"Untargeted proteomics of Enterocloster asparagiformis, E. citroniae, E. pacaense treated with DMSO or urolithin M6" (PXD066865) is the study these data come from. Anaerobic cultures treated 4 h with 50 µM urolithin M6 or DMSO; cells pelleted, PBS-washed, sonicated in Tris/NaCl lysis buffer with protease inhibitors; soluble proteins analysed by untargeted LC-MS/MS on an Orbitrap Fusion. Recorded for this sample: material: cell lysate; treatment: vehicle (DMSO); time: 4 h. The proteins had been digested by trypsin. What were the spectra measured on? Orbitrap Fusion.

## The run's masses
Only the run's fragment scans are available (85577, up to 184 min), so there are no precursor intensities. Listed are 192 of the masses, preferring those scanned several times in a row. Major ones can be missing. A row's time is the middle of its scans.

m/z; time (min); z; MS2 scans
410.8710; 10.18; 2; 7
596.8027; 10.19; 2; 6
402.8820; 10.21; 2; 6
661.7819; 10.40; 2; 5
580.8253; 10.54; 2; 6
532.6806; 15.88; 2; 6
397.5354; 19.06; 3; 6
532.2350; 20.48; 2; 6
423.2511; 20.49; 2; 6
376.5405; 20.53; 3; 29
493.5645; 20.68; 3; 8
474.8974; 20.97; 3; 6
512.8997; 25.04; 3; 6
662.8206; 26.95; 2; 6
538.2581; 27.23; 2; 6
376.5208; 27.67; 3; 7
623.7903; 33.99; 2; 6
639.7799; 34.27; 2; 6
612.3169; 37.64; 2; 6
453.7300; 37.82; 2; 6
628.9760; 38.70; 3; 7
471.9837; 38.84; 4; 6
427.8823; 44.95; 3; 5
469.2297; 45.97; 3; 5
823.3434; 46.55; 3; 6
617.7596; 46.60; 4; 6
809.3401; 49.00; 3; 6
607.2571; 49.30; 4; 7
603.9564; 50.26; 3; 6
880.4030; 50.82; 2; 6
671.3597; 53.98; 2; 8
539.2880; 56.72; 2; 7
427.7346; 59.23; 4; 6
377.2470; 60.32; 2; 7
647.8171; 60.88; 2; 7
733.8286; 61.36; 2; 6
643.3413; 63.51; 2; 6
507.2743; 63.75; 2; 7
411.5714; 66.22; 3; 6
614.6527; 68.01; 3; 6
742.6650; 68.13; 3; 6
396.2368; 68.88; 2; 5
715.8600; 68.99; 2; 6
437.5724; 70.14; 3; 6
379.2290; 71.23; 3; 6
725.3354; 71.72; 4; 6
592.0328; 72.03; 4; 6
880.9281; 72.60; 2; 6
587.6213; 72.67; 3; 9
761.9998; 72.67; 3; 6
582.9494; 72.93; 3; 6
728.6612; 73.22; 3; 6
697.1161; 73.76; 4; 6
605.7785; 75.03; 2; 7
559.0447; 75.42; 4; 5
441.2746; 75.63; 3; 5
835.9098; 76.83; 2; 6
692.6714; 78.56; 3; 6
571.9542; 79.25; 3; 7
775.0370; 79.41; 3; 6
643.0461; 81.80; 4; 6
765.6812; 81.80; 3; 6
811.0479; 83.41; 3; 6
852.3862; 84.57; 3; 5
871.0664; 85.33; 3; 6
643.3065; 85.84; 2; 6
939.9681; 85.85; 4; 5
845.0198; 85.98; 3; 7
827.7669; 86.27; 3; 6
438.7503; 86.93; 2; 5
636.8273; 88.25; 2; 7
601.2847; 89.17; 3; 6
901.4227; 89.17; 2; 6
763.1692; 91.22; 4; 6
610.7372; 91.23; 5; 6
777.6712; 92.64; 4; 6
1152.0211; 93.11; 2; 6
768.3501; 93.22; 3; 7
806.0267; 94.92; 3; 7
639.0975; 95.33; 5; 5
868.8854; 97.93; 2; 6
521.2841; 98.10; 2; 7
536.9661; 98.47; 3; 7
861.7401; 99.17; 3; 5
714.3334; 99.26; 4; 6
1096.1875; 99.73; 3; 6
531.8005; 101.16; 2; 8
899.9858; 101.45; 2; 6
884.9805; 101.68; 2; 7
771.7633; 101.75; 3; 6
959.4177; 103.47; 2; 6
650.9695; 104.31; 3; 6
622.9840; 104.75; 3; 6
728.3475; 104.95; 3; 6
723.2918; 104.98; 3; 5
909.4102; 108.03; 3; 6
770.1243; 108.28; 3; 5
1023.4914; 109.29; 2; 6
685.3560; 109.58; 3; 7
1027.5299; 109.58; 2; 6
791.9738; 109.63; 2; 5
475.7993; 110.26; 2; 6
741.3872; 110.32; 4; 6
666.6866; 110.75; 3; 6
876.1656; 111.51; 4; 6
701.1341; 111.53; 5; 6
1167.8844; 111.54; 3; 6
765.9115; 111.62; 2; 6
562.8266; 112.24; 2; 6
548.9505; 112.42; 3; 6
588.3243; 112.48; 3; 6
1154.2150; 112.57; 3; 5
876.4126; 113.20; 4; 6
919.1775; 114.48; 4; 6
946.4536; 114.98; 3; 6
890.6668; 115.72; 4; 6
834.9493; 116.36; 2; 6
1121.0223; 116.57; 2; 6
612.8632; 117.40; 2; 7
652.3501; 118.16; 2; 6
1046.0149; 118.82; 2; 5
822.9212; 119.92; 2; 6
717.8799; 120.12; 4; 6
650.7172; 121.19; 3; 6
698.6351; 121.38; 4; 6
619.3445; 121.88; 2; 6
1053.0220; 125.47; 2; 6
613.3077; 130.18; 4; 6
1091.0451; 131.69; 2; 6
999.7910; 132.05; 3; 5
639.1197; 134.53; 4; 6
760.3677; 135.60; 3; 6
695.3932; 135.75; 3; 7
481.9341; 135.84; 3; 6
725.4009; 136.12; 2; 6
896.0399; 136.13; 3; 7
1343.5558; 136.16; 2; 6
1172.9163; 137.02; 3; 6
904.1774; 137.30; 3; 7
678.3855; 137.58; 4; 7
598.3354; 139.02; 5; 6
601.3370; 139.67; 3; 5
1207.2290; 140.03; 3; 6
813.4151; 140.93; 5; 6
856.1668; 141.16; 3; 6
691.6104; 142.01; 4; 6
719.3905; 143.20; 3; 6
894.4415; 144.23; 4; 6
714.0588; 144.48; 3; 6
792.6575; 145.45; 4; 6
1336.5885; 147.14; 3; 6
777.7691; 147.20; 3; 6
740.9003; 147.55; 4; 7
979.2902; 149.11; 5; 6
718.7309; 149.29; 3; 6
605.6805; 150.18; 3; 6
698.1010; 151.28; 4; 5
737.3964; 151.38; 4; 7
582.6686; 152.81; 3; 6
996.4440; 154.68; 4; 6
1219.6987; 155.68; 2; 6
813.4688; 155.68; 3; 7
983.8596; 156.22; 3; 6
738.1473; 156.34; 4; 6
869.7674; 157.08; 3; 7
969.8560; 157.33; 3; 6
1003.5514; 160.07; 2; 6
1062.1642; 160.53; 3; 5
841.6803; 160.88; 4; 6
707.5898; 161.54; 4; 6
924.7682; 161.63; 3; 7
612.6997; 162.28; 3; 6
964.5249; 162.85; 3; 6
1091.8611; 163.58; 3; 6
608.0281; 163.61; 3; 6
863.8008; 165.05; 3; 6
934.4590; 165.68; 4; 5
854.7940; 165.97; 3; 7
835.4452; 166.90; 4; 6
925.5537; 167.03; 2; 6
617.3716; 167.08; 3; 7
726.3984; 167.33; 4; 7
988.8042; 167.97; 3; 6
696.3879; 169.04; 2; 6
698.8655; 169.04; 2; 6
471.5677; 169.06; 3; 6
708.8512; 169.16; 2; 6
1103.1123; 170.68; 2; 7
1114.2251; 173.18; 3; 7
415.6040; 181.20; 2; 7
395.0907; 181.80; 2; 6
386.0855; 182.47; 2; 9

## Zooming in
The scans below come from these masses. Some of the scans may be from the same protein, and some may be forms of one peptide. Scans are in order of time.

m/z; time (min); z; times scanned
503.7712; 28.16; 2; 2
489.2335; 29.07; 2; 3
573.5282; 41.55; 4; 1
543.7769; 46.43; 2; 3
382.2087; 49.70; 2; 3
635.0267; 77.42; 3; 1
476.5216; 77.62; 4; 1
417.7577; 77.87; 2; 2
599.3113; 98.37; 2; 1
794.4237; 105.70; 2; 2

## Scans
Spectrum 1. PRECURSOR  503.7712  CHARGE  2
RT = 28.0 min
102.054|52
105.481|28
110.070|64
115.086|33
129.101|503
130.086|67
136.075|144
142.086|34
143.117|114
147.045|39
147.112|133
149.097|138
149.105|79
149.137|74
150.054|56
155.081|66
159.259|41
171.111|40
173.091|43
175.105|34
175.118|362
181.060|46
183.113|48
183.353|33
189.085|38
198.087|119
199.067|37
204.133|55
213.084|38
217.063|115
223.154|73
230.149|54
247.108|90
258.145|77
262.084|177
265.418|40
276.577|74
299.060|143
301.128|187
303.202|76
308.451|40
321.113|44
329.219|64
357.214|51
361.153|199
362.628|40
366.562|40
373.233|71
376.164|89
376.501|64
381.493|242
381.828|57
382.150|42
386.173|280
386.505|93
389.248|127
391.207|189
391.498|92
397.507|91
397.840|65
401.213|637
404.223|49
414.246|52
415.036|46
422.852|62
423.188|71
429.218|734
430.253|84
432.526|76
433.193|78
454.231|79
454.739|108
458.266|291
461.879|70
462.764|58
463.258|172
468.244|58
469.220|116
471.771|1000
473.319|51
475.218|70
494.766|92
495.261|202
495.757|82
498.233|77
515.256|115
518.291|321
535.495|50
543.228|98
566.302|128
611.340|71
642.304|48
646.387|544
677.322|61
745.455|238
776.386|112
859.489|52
Peak identities:
| m/z | ion |
|---|---|
| 175.118 | y1 +R |
| 389.248 | y3 +TI |
| 518.291 | y4 +E |
| 646.387 | y5 +K |
| 745.455 | y6 +V |
| 373.233 | y6(2+) |
| 859.489 | y7 +N |
| 430.253 | y7(2+) |
| 262.084 | b2 +M[Oxidation]N |
| 361.153 | b3 +V |
| 198.087 | b2-CH4SO |
| 471.771 | prec-CH4SO(2+) |
| 494.766 | prec-H2O(2+) |
| 495.261 | prec-NH3(2+) |
| 357.214 | int(VKE) |
| 102.054 | immonium E |
Shortlist: {"M[Oxidation]NVKETIR": "99%"}
From: GHMP kinase, N-terminal domain protein (CLOSTASPAR_02360, C0CZD3, [Clostridium] asparagiforme)

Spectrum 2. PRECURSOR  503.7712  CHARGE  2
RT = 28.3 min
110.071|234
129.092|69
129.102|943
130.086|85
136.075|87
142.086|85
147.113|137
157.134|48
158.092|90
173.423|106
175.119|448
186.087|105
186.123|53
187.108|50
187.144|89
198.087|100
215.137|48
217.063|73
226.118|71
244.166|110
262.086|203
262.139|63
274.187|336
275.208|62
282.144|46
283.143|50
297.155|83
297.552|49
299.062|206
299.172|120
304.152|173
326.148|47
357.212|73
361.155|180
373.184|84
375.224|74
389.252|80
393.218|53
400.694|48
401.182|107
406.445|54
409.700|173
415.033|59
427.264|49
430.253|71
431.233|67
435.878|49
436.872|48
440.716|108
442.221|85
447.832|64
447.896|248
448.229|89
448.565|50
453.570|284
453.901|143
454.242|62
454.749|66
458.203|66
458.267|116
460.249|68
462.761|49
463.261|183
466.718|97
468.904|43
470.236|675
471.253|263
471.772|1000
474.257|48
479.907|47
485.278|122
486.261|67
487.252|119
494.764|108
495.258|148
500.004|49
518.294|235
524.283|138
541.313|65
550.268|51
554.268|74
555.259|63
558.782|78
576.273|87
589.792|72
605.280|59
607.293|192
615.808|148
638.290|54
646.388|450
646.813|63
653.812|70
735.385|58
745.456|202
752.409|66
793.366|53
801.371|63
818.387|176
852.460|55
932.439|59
The same precursor as scan 1 and at about the same time. Recurring here: scan 1's b2, b3, y1, y3, y4, y5, y6 and y7(2+).
Peak identities:
| m/z | ion |
|---|---|
| 175.119 | y1 +R |
| 389.252 | y3 +TI |
| 518.294 | y4 +E |
| 646.388 | y5 +K |
| 745.456 | y6 +V |
| 430.253 | y7(2+) +N |
| 262.086 | b2 +M[Oxidation]N |
| 361.155 | b3 +V |
| 158.092 | y1-NH3 |
| 198.087 | b2-CH4SO |
| 297.155 | b3-CH4SO |
| 471.772 | prec-CH4SO(2+) |
| 494.764 | prec-H2O(2+) |
| 495.258 | prec-NH3(2+) |
Shortlist: {"M[Oxidation]NVKETIR": "99%"}
From: GHMP kinase, N-terminal domain protein (CLOSTASPAR_02360, C0CZD3, [Clostridium] asparagiforme)

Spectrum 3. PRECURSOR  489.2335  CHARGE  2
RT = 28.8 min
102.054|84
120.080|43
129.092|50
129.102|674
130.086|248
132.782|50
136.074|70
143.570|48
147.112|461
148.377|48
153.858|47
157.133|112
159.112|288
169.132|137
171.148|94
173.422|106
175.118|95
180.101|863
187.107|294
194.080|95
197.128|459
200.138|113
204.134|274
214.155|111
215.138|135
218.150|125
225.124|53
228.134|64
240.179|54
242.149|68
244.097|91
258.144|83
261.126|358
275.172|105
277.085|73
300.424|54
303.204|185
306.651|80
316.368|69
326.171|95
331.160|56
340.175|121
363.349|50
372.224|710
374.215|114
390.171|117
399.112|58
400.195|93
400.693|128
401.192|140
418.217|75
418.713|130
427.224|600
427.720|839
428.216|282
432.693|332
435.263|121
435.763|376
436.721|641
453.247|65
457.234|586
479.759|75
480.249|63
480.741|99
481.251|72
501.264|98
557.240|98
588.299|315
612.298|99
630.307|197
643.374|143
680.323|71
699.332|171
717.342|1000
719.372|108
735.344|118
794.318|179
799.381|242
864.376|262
Peak identities:
| m/z | ion |
|---|---|
| 147.112 | y1 +K |
| 204.134 | y2 +G |
| 275.172 | y3 +A |
| 372.224 | y4 +P |
| 501.264 | y5 +E |
| 588.299 | y6 +S |
| 717.342 | y7 +E |
| 864.376 | y8 +M[Oxidation] |
| 432.693 | y8(2+) |
| 261.126 | b2 +LM[Oxidation] |
| 390.171 | b3 +E |
| 129.102 | y1-H2O |
| 130.086 | y1-NH3 |
| 187.107 | y2-NH3 |
| 258.144 | y3-NH3 |
| 699.332 | y7-H2O |
| 400.693 | y8-CH4SO(2+) |
| 197.128 | b2-CH4SO |
| 326.171 | b3-CH4SO |
| 457.234 | prec-CH4SO(2+) |
| 102.054 | immonium E |
Shortlist: {"LM[Oxidation]ESEPAGK": "99%"}
From: GHMP kinase, N-terminal domain protein (CLOSTASPAR_02360, C0CZD3, [Clostridium] asparagiforme)

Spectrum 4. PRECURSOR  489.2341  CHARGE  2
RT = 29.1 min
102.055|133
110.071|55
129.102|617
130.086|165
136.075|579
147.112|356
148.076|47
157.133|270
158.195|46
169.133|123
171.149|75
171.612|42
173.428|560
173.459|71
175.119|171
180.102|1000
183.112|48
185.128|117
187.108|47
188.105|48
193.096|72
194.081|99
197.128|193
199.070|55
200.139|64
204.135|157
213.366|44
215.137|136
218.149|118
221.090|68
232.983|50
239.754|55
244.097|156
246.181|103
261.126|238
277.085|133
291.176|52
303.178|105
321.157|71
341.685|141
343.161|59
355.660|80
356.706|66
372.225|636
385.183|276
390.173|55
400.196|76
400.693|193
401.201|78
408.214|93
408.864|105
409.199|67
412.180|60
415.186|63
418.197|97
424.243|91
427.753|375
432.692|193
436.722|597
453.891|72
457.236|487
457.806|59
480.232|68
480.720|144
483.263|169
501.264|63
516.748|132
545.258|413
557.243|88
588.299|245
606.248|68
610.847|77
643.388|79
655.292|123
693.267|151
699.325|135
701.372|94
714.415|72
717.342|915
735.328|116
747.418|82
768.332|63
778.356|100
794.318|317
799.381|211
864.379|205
Same precursor as scan 3 and at about the same time. Shared peaks include that scan's y1, y2, y4, y5, y6, y7, y8 and y8(2+).
Peak identities:
| m/z | ion |
|---|---|
| 147.112 | y1 +K |
| 204.135 | y2 +G |
| 372.225 | y4 +PA |
| 501.264 | y5 +E |
| 588.299 | y6 +S |
| 717.342 | y7 +E |
| 864.379 | y8 +M[Oxidation] |
| 432.692 | y8(2+) |
| 261.126 | b2 +LM[Oxidation] |
| 390.173 | b3 +E |
| 606.248 | b5 +SE |
| 129.102 | y1-H2O |
| 130.086 | y1-NH3 |
| 187.108 | y2-NH3 |
| 699.325 | y7-H2O |
| 400.693 | y8-CH4SO(2+) |
| 197.128 | b2-CH4SO |
| 457.236 | prec-CH4SO(2+) |
| 480.232 | prec-H2O(2+) |
| 480.720 | prec-NH3(2+) |
| 102.055 | immonium E |
Shortlist: {"LM[Oxidation]ESEPAGK": "99%"}
From: GHMP kinase, N-terminal domain protein (CLOSTASPAR_02360, C0CZD3, [Clostridium] asparagiforme)

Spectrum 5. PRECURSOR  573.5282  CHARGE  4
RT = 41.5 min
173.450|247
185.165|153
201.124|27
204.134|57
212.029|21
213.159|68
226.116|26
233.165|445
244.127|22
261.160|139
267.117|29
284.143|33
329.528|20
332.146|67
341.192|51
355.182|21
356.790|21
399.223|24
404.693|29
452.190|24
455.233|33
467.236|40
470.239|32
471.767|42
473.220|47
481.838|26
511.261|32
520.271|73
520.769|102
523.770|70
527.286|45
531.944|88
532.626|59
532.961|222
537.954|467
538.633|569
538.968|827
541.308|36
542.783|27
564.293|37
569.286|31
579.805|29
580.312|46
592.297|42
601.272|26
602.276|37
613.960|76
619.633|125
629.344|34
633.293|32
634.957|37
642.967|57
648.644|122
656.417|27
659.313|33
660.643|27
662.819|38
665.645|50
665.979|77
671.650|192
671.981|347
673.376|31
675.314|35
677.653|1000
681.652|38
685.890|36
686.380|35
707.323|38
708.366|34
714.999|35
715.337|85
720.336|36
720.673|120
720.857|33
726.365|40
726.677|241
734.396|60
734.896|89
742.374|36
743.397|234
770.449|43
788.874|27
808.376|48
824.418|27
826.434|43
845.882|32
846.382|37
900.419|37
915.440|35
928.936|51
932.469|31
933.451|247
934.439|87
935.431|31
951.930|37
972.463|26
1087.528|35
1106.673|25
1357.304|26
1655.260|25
Peak identities:
| m/z | ion |
|---|---|
| 204.134 | y2 +GK |
| 341.192 | y3 +H |
| 455.233 | y4 +N |
| 592.297 | y5 +H |
| 707.323 | y6 +D |
| 808.376 | y7 +T |
| 404.693 | y7(2+) |
| 473.220 | y8(2+) +H |
| 602.276 | y11(2+) +SGN |
| 928.936 | y17(2+) |
| 619.633 | y17(3+) |
| 972.463 | y18(2+) +S |
| 648.644 | y18(3+) |
| 677.653 | y19(3+) +S |
| 726.677 | y20(3+) +F |
| 261.160 | b2 +LF |
| 742.374 | b14(2+) |
| 233.165 | a2 |
Shortlist: {"LFSSPGRTEISGNHTDHNHGK": "99%"}
From: GHMP kinase, N-terminal domain protein (CLOSTASPAR_02360, C0CZD3, [Clostridium] asparagiforme)

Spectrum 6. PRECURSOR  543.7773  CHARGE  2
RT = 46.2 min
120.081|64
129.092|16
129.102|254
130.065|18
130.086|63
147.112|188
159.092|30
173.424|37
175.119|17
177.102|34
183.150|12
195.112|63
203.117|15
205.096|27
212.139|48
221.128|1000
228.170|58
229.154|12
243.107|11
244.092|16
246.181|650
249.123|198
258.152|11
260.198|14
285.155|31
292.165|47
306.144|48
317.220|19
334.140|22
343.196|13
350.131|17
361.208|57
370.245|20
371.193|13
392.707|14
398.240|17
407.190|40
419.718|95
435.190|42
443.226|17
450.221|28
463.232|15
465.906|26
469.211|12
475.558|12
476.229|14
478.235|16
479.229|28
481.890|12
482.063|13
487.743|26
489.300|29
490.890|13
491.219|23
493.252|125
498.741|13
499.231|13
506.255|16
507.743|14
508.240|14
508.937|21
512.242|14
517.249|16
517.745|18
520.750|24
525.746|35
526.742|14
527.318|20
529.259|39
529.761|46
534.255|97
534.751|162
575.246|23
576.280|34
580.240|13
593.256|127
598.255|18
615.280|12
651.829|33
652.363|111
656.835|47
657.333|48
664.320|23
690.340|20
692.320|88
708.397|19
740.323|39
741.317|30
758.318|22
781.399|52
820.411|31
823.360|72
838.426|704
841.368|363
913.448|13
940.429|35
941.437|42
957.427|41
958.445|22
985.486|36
Peak identities:
| m/z | ion |
|---|---|
| 147.112 | y1 +K |
| 246.181 | y2 +V |
| 361.208 | y3 +D |
| 489.300 | y4 +K |
| 652.363 | y5 +Y |
| 781.399 | y6 +E |
| 838.426 | y7 +G |
| 419.718 | y7(2+) |
| 985.486 | y8 +F |
| 493.252 | y8(2+) |
| 249.123 | b2 +TF |
| 306.144 | b3 +G |
| 435.190 | b4 +E |
| 598.255 | b5 +Y |
| 841.368 | b7 +KD |
| 940.429 | b8 +V |
| 129.102 | y1-H2O |
| 130.086 | y1-NH3 |
| 228.170 | y2-H2O |
| 229.154 | y2-NH3 |
| 343.196 | y3-H2O |
| 820.411 | y7-H2O |
| 580.240 | b5-H2O |
| 823.360 | b7-H2O |
| 221.128 | a2 |
| 407.190 | a4 |
| 177.102 | int(FG-CO) |
| 205.096 | int(FG) |
| 292.165 | int(YK) |
| 334.140 | int(FGE) |
| 350.131 | int(GEY) |
| 120.081 | immonium F |
Shortlist: {"TFGEYKDVK": "99%"}
From: GHMP kinase, N-terminal domain protein (CLOSTASPAR_02360, C0CZD3, [Clostridium] asparagiforme)

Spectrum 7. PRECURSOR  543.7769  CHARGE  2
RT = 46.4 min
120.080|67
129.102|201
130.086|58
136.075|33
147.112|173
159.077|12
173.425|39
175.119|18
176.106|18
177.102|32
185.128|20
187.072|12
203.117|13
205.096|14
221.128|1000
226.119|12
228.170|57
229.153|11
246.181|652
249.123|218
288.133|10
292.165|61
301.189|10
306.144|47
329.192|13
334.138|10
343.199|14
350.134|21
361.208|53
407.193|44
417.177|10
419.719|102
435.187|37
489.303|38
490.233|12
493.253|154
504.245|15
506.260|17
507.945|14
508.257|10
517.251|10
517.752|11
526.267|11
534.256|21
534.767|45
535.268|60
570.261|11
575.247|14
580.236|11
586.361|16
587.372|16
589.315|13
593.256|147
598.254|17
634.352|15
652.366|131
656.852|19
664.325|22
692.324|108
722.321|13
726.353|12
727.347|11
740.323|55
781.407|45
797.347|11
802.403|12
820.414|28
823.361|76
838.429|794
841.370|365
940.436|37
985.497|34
The same precursor as scan 6 and at about the same time. Shared peaks include scan 6's y3, y4, y5, y6, y7, y7(2+), y8 and y8(2+).
Peak identities:
| m/z | ion |
|---|---|
| 147.112 | y1 +K |
| 246.181 | y2 +V |
| 361.208 | y3 +D |
| 489.303 | y4 +K |
| 652.366 | y5 +Y |
| 781.407 | y6 +E |
| 838.429 | y7 +G |
| 419.719 | y7(2+) |
| 985.497 | y8 +F |
| 493.253 | y8(2+) |
| 249.123 | b2 +TF |
| 306.144 | b3 +G |
| 435.187 | b4 +E |
| 598.254 | b5 +Y |
| 841.370 | b7 +KD |
| 940.436 | b8 +V |
| 129.102 | y1-H2O |
| 130.086 | y1-NH3 |
| 228.170 | y2-H2O |
| 229.153 | y2-NH3 |
| 343.199 | y3-H2O |
| 634.352 | y5-H2O |
| 820.414 | y7-H2O |
| 288.133 | b3-H2O |
| 417.177 | b4-H2O |
| 580.236 | b5-H2O |
| 823.361 | b7-H2O |
| 221.128 | a2 |
| 407.193 | a4 |
| 534.767 | prec-H2O(2+) |
| 535.268 | prec-NH3(2+) |
| 159.077 | int(GE-CO) |
| 177.102 | int(FG-CO) |
| 187.072 | int(GE) |
| 205.096 | int(FG) |
| 292.165 | int(YK) |
| 334.138 | int(FGE) |
| 350.134 | int(GEY) |
| 506.260 | int(YKDV) |
| 120.080 | immonium F |
| 136.075 | immonium Y |
Shortlist: {"TFGEYKDVK": "99%"}
From: GHMP kinase, N-terminal domain protein (CLOSTASPAR_02360, C0CZD3, [Clostridium] asparagiforme)

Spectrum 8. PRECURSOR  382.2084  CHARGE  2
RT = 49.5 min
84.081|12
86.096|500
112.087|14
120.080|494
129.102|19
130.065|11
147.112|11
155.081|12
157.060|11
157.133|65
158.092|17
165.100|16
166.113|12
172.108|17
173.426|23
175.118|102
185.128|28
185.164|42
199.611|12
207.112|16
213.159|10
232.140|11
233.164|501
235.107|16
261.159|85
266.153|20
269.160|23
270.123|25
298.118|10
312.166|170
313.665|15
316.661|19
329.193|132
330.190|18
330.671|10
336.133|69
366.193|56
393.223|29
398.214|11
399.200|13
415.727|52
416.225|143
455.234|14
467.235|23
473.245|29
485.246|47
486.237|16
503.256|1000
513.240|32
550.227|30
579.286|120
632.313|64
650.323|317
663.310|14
Peak identities:
| m/z | ion |
|---|---|
| 175.118 | y1 +R |
| 232.140 | y2 +G |
| 329.193 | y3 +P |
| 416.225 | y4 +S |
| 503.256 | y5 +S |
| 650.323 | y6 +F |
| 261.159 | b2 +LF |
| 158.092 | y1-NH3 |
| 312.166 | y3-NH3 |
| 398.214 | y4-H2O |
| 399.200 | y4-NH3 |
| 199.611 | y4-H2O(2+) |
| 485.246 | y5-H2O |
| 632.313 | y6-H2O |
| 316.661 | y6-H2O(2+) |
| 233.164 | a2 |
| 155.081 | int(PG) |
| 207.112 | int(FS-CO) |
| 235.107 | int(FS) |
| 86.096 | immonium L/I |
| 112.087 | immonium R-NH3 |
| 120.080 | immonium F |
Shortlist: {"LFSSPGR": "99%"}
From: GHMP kinase, N-terminal domain protein (CLOSTASPAR_02360, C0CZD3, [Clostridium] asparagiforme)

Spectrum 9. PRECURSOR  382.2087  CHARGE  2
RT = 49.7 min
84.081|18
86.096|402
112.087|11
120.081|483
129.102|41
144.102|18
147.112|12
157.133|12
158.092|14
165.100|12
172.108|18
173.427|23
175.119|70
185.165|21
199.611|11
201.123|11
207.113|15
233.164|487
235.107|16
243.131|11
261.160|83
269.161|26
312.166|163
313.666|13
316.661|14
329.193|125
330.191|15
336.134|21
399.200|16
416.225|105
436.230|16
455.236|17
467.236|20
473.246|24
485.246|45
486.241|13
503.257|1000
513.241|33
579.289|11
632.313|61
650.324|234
The same precursor as scan 8 and at about the same time. The peaks in common include that scan's b2, y1, y3, y4, y5 and y6.
Peak identities:
| m/z | ion |
|---|---|
| 175.119 | y1 +R |
| 329.193 | y3 +PG |
| 416.225 | y4 +S |
| 503.257 | y5 +S |
| 650.324 | y6 +F |
| 261.160 | b2 +LF |
| 158.092 | y1-NH3 |
| 312.166 | y3-NH3 |
| 399.200 | y4-NH3 |
| 199.611 | y4-H2O(2+) |
| 485.246 | y5-H2O |
| 632.313 | y6-H2O |
| 316.661 | y6-H2O(2+) |
| 233.164 | a2 |
| 207.113 | int(FS-CO) |
| 235.107 | int(FS) |
| 86.096 | immonium L/I |
| 112.087 | immonium R-NH3 |
| 120.081 | immonium F |
Shortlist: {"LFSSPGR": "99%"}
From: GHMP kinase, N-terminal domain protein (CLOSTASPAR_02360, C0CZD3, [Clostridium] asparagiforme)

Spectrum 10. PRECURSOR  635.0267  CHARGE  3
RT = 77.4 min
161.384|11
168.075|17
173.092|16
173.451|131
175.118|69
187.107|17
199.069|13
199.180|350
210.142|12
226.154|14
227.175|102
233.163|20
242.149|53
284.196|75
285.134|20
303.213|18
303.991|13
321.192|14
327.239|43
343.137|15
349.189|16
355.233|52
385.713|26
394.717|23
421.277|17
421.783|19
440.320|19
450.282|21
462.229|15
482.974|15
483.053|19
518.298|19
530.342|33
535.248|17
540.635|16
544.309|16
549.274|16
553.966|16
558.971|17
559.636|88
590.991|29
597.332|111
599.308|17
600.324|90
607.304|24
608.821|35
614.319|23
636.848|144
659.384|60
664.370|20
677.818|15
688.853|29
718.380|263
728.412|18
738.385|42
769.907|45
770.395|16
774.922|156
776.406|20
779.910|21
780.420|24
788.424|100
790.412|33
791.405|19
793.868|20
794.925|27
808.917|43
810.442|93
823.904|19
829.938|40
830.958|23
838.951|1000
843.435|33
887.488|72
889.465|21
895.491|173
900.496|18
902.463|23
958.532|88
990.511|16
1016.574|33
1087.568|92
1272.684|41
Peak identities:
| m/z | ion |
|---|---|
| 175.118 | y1 +R |
| 303.213 | y2 +K |
| 530.342 | y4 +QV |
| 659.384 | y5 +E |
| 788.424 | y6 +E |
| 394.717 | y6(2+) |
| 887.488 | y7 +V |
| 958.532 | y8 +A |
| 1087.568 | y9 +E |
| 1272.684 | y11 +GK |
| 636.848 | y11(2+) |
| 718.380 | y12(2+) +Y |
| 774.922 | y13(2+) +L |
| 810.442 | y14(2+) +A |
| 838.951 | y15(2+) +G |
| 559.636 | y15(3+) |
| 895.491 | y16(2+) +L |
| 597.332 | y16(3+) |
| 227.175 | b2 +LL |
| 284.196 | b3 +G |
| 355.233 | b4 +A |
| 1016.574 | b10 |
| 321.192 | y5-H2O(2+) |
| 385.713 | y6-H2O(2+) |
| 829.938 | y15-H2O(2+) |
| 199.180 | a2 |
| 327.239 | a4 |
| 242.149 | int(LGA) |
| 349.189 | int(YGK) |
Shortlist: {"LLGALYGKEAVEEQVKR": "99%"}
From: GHMP kinase, N-terminal domain protein (CLOSTASPAR_02360, C0CZD3, [Clostridium] asparagiforme)

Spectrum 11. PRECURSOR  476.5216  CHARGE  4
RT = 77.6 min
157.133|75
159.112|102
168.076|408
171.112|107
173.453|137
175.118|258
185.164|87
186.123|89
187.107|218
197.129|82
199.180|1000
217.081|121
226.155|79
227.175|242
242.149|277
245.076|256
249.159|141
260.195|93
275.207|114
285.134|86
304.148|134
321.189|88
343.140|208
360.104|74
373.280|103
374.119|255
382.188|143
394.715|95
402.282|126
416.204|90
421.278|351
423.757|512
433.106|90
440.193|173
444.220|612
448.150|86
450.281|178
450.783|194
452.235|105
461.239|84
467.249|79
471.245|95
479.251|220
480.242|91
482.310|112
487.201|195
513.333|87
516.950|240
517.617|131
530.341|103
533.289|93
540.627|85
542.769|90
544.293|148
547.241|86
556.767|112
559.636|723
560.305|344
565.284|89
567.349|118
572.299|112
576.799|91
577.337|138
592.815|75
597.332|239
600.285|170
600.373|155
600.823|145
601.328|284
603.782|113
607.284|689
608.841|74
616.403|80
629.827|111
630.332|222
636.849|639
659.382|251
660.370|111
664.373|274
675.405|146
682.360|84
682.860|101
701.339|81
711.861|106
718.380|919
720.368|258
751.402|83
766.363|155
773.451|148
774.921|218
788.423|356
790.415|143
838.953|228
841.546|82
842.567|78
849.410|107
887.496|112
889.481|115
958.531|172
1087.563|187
Same neutral mass as scan 10, at another charge and at about the same time. The peaks in common include that scan's y8, y9, y11(2+), y12(2+), y13(2+), y15(2+), y15(3+) and y16(3+).
Peak identities:
| m/z | ion |
|---|---|
| 175.118 | y1 +R |
| 402.282 | y3 +VK |
| 530.341 | y4 +Q |
| 659.382 | y5 +E |
| 788.423 | y6 +E |
| 394.715 | y6(2+) |
| 887.496 | y7 +V |
| 958.531 | y8 +A |
| 1087.563 | y9 +E |
| 544.293 | y9(2+) |
| 636.849 | y11(2+) +GK |
| 718.380 | y12(2+) +Y |
| 479.251 | y12(3+) |
| 774.921 | y13(2+) +L |
| 516.950 | y13(3+) |
| 540.627 | y14(3+) +A |
| 838.953 | y15(2+) +G |
| 559.636 | y15(3+) |
| 597.332 | y16(3+) +L |
| 227.175 | b2 +LL |
| 751.402 | b14(2+) |
| 321.189 | y5-H2O(2+) |
| 199.180 | a2 |
| 242.149 | int(LGA) |
Shortlist: {"LLGALYGKEAVEEQVKR": "99%"}
From: GHMP kinase, N-terminal domain protein (CLOSTASPAR_02360, C0CZD3, [Clostridium] asparagiforme)

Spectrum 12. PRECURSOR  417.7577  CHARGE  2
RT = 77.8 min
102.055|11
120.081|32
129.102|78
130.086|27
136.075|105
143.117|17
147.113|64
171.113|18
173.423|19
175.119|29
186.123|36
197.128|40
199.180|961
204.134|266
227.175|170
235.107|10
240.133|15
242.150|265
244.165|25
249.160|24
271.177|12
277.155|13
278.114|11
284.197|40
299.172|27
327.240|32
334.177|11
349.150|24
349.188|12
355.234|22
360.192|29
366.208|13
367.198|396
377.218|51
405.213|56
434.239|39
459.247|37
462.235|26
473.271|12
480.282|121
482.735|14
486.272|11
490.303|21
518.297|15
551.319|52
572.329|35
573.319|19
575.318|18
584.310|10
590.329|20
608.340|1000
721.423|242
Relative to scan 10, the neutral mass is about 1068.56 Da lighter. Recurring here: that scan's b2, b3 and b4.
Peak identities:
| m/z | ion |
|---|---|
| 147.113 | y1 +K |
| 204.134 | y2 +G |
| 367.198 | y3 +Y |
| 480.282 | y4 +L |
| 551.319 | y5 +A |
| 608.340 | y6 +G |
| 721.423 | y7 +L |
| 227.175 | b2 +LL |
| 284.197 | b3 +G |
| 355.234 | b4 +A |
| 129.102 | y1-H2O |
| 130.086 | y1-NH3 |
| 186.123 | y2-H2O |
| 349.188 | y3-H2O |
| 199.180 | a2 |
| 327.240 | a4 |
| 143.117 | int(LG-CO) |
| 171.113 | int(LG) |
| 242.150 | int(LGA) |
| 249.160 | int(LY-CO) |
| 277.155 | int(LY) |
| 334.177 | int(LYG) |
| 405.213 | int(GALY) |
| 136.075 | immonium Y |
Shortlist: {"LLGALYGK": "99%"}
From: GHMP kinase, N-terminal domain protein (CLOSTASPAR_02360, C0CZD3, [Clostridium] asparagiforme)

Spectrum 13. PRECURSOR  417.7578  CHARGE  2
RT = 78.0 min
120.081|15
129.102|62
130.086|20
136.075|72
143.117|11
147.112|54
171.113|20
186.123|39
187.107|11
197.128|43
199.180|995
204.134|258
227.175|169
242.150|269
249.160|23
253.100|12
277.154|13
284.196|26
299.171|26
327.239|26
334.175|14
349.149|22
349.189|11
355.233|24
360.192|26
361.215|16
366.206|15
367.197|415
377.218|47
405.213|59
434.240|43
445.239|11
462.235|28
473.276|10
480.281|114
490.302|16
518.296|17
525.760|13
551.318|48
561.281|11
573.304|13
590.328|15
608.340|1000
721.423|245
The same precursor as scan 12 and at about the same time. Shared peaks include scan 12's b4, y1, y2, y3, y4, y5, y6 and y7.
Peak identities:
| m/z | ion |
|---|---|
| 147.112 | y1 +K |
| 204.134 | y2 +G |
| 367.197 | y3 +Y |
| 480.281 | y4 +L |
| 551.318 | y5 +A |
| 608.340 | y6 +G |
| 721.423 | y7 +L |
| 361.215 | y7(2+) |
| 227.175 | b2 +LL |
| 284.196 | b3 +G |
| 355.233 | b4 +A |
| 129.102 | y1-H2O |
| 130.086 | y1-NH3 |
| 186.123 | y2-H2O |
| 187.107 | y2-NH3 |
| 349.189 | y3-H2O |
| 199.180 | a2 |
| 327.239 | a4 |
| 143.117 | int(LG-CO) |
| 171.113 | int(LG) |
| 242.150 | int(LGA) |
| 249.160 | int(LY-CO) |
| 277.154 | int(LY) |
| 334.175 | int(LYG) |
| 405.213 | int(GALY) |
| 136.075 | immonium Y |
Shortlist: {"LLGALYGK": "99%"}
From: GHMP kinase, N-terminal domain protein (CLOSTASPAR_02360, C0CZD3, [Clostridium] asparagiforme)

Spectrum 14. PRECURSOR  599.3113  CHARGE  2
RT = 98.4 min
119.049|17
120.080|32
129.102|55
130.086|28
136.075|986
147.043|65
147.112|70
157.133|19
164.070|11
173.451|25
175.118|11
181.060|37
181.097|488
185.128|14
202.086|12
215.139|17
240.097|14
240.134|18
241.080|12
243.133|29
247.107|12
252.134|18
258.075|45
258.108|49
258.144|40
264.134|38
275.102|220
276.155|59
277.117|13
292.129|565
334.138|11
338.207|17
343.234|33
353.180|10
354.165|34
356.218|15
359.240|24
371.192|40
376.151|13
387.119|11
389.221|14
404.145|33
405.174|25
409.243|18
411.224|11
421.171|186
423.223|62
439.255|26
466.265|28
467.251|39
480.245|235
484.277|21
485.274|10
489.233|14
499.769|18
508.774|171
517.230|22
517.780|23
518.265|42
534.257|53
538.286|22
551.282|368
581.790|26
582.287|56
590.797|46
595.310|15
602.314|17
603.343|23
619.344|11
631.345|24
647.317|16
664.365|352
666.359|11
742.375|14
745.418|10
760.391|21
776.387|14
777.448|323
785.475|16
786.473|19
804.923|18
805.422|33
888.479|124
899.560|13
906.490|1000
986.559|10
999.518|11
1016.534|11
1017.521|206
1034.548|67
Peak identities:
| m/z | ion |
|---|---|
| 147.112 | y1 +K |
| 276.155 | y2 +E |
| 423.223 | y3 +F |
| 480.245 | y4 +G |
| 551.282 | y5 +A |
| 664.365 | y6 +L |
| 777.448 | y7 +L |
| 906.490 | y8 +E |
| 1034.548 | y9 +Q |
| 517.780 | y9(2+) |
| 292.129 | b2 +YQ |
| 421.171 | b3 +E |
| 534.257 | b4 +L |
| 129.102 | y1-H2O |
| 130.086 | y1-NH3 |
| 258.144 | y2-H2O |
| 888.479 | y8-H2O |
| 1016.534 | y9-H2O |
| 1017.521 | y9-NH3 |
| 508.774 | y9-H2O(2+) |
| 275.102 | b2-NH3 |
| 404.145 | b3-NH3 |
| 517.230 | b4-NH3 |
| 264.134 | a2 |
| 590.797 | prec-NH3(2+) |
| 157.133 | int(LA-CO) |
| 185.128 | int(LA) |
| 215.139 | int(EL-CO) |
| 240.097 | int(QE-H2O) |
| 243.133 | int(EL) |
| 258.108 | int(QE) |
| 277.117 | int(FE) |
| 334.138 | int(GFE) |
| 338.207 | int(ELL-H2O) |
| 353.180 | int(QEL-H2O) |
| 356.218 | int(ELL) |
| 371.192 | int(QEL) |
| 389.221 | int(LAGF) |
| 405.174 | int(AGFE) |
| 484.277 | int(QELL) |
| 120.080 | immonium F |
| 136.075 | immonium Y |
Shortlist: {"YQELLAGFEK": "99%"}
From: GHMP kinase, N-terminal domain protein (CLOSTASPAR_02360, C0CZD3, [Clostridium] asparagiforme)

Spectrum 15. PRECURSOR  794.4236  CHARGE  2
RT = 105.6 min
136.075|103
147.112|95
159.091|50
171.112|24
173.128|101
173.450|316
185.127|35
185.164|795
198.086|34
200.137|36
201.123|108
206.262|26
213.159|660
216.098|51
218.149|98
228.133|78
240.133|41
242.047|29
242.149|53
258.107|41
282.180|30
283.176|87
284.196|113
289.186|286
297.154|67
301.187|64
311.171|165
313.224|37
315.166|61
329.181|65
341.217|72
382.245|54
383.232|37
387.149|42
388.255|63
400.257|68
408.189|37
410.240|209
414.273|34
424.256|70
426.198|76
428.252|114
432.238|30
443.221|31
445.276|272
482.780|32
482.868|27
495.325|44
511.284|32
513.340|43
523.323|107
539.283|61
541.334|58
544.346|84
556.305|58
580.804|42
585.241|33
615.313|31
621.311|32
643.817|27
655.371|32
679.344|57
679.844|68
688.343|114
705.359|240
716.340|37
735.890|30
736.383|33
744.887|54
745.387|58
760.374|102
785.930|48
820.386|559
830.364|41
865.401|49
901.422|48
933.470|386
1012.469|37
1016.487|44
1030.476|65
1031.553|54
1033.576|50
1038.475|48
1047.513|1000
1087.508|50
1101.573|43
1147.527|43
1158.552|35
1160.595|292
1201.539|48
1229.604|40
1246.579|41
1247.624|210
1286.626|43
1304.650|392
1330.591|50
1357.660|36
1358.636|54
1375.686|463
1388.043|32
Peak identities:
| m/z | ion |
|---|---|
| 147.112 | y1 +K |
| 218.149 | y2 +A |
| 289.186 | y3 +A |
| 388.255 | y4 +V |
| 445.276 | y5 +G |
| 544.346 | y6 +V |
| 705.359 | y7 +C[+58.0055] |
| 820.386 | y8 +D |
| 933.470 | y9 +L |
| 1047.513 | y10 +N |
| 1160.595 | y11 +I |
| 580.804 | y11(2+) |
| 1247.624 | y12 +S |
| 1304.650 | y13 +G |
| 1375.686 | y14 +A |
| 688.343 | y14(2+) |
| 744.887 | y15(2+) +L |
| 213.159 | b2 +VL |
| 284.196 | b3 +A |
| 341.217 | b4 +G |
| 428.252 | b5 +S |
| 541.334 | b6 +I |
| 655.371 | b7 +N |
| 200.137 | y2-H2O |
| 201.123 | y2-NH3 |
| 1030.476 | y10-NH3 |
| 615.313 | y12-H2O(2+) |
| 643.817 | y13-H2O(2+) |
| 679.344 | y14-H2O(2+) |
| 735.890 | y15-H2O(2+) |
| 736.383 | y15-NH3(2+) |
| 410.240 | b5-H2O |
| 523.323 | b6-H2O |
| 185.164 | a2 |
| 313.224 | a4 |
| 400.257 | a5 |
| 513.340 | a6 |
| 171.112 | int(VA) |
| 185.127 | int(LA) |
| 198.086 | int(AGS-H2O) |
| 216.098 | int(AGS) |
| 228.133 | int(IN) |
| 242.149 | int(LAG) |
| 297.154 | int(SIN-H2O) |
| 315.166 | int(SIN) |
| 329.181 | int(LAGS) |
| 679.844 | y14-H2O(2+)+i |
| 745.387 | y15(2+)+i |
Shortlist: {"VLAGSINLDC[+58.0055]VGVAAK": "90%"}
From: GHMP kinase, N-terminal domain protein (CLOSTASPAR_02360, C0CZD3, [Clostridium] asparagiforme)

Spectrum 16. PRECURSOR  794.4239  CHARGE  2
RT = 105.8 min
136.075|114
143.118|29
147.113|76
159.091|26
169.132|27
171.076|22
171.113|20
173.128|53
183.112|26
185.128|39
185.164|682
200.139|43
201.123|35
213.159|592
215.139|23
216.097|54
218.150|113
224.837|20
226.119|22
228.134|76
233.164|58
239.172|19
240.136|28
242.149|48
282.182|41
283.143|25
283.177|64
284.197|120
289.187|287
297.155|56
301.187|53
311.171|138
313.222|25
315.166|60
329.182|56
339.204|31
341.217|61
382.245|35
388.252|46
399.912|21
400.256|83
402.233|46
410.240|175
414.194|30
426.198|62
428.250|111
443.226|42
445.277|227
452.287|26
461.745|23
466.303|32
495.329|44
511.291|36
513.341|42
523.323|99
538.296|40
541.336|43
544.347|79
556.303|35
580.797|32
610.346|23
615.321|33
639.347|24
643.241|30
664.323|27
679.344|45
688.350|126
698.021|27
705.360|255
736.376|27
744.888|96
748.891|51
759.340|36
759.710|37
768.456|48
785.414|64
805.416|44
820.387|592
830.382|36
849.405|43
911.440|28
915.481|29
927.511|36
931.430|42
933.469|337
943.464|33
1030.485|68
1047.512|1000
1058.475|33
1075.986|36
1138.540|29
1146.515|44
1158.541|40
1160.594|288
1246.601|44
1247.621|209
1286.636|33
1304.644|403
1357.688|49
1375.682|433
Same precursor as scan 15 and at about the same time. Shared peaks include scan 15's y10, y11, y11(2+), y12, y13, y14, y14(2+) and y15(2+).
Peak identities:
| m/z | ion |
|---|---|
| 147.113 | y1 +K |
| 218.150 | y2 +A |
| 289.187 | y3 +A |
| 388.252 | y4 +V |
| 445.277 | y5 +G |
| 544.347 | y6 +V |
| 705.360 | y7 +C[+58.0055] |
| 820.387 | y8 +D |
| 933.469 | y9 +L |
| 1047.512 | y10 +N |
| 1160.594 | y11 +I |
| 580.797 | y11(2+) |
| 1247.621 | y12 +S |
| 1304.644 | y13 +G |
| 1375.682 | y14 +A |
| 688.350 | y14(2+) |
| 744.888 | y15(2+) +L |
| 213.159 | b2 +VL |
| 284.197 | b3 +A |
| 341.217 | b4 +G |
| 428.250 | b5 +S |
| 541.336 | b6 +I |
| 768.456 | b8 +NL |
| 200.139 | y2-H2O |
| 201.123 | y2-NH3 |
| 1030.485 | y10-NH3 |
| 1286.636 | y13-H2O |
| 1357.688 | y14-H2O |
| 679.344 | y14-H2O(2+) |
| 736.376 | y15-NH3(2+) |
| 410.240 | b5-H2O |
| 523.323 | b6-H2O |
| 185.164 | a2 |
| 313.222 | a4 |
| 400.256 | a5 |
| 513.341 | a6 |
| 785.414 | prec-H2O(2+) |
| 143.118 | int(VA-CO) |
| 171.113 | int(VA) |
| 185.128 | int(LA) |
| 216.097 | int(AGS) |
| 228.134 | int(IN) |
| 242.149 | int(LAG) |
| 297.155 | int(SIN-H2O) |
| 315.166 | int(SIN) |
| 329.182 | int(LAGS) |
Shortlist: {"VLAGSINLDC[+58.0055]VGVAAK": "90%"}
From: GHMP kinase, N-terminal domain protein (CLOSTASPAR_02360, C0CZD3, [Clostridium] asparagiforme)

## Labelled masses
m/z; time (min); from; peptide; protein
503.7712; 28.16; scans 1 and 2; M[Oxidation]NVKETIR; GHMP kinase, N-terminal domain protein (C0CZD3)
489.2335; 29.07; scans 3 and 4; LM[Oxidation]ESEPAGK; GHMP kinase, N-terminal domain protein (C0CZD3)
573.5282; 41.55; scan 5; LFSSPGRTEISGNHTDHNHGK; GHMP kinase, N-terminal domain protein (C0CZD3)
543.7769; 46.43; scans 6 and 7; TFGEYKDVK; GHMP kinase, N-terminal domain protein (C0CZD3)
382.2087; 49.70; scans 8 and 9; LFSSPGR; GHMP kinase, N-terminal domain protein (C0CZD3)
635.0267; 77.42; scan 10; LLGALYGKEAVEEQVKR; GHMP kinase, N-terminal domain protein (C0CZD3)
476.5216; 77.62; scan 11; LLGALYGKEAVEEQVKR; GHMP kinase, N-terminal domain protein (C0CZD3)
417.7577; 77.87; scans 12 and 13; LLGALYGK; GHMP kinase, N-terminal domain protein (C0CZD3)
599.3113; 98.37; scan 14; YQELLAGFEK; GHMP kinase, N-terminal domain protein (C0CZD3)
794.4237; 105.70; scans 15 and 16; VLAGSINLDC[+58.0055]VGVAAK; GHMP kinase, N-terminal domain protein (C0CZD3)

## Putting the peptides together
- Scans 1, 2, 3, 4, 5, 6, 7, 8, 9, 10, 11, 12, 13, 14, 15 and 16: 9 peptides of GHMP kinase, N-terminal domain protein (CLOSTASPAR_02360, C0CZD3, [Clostridium] asparagiforme). These scans cover residues 1-90 of its 430 residues.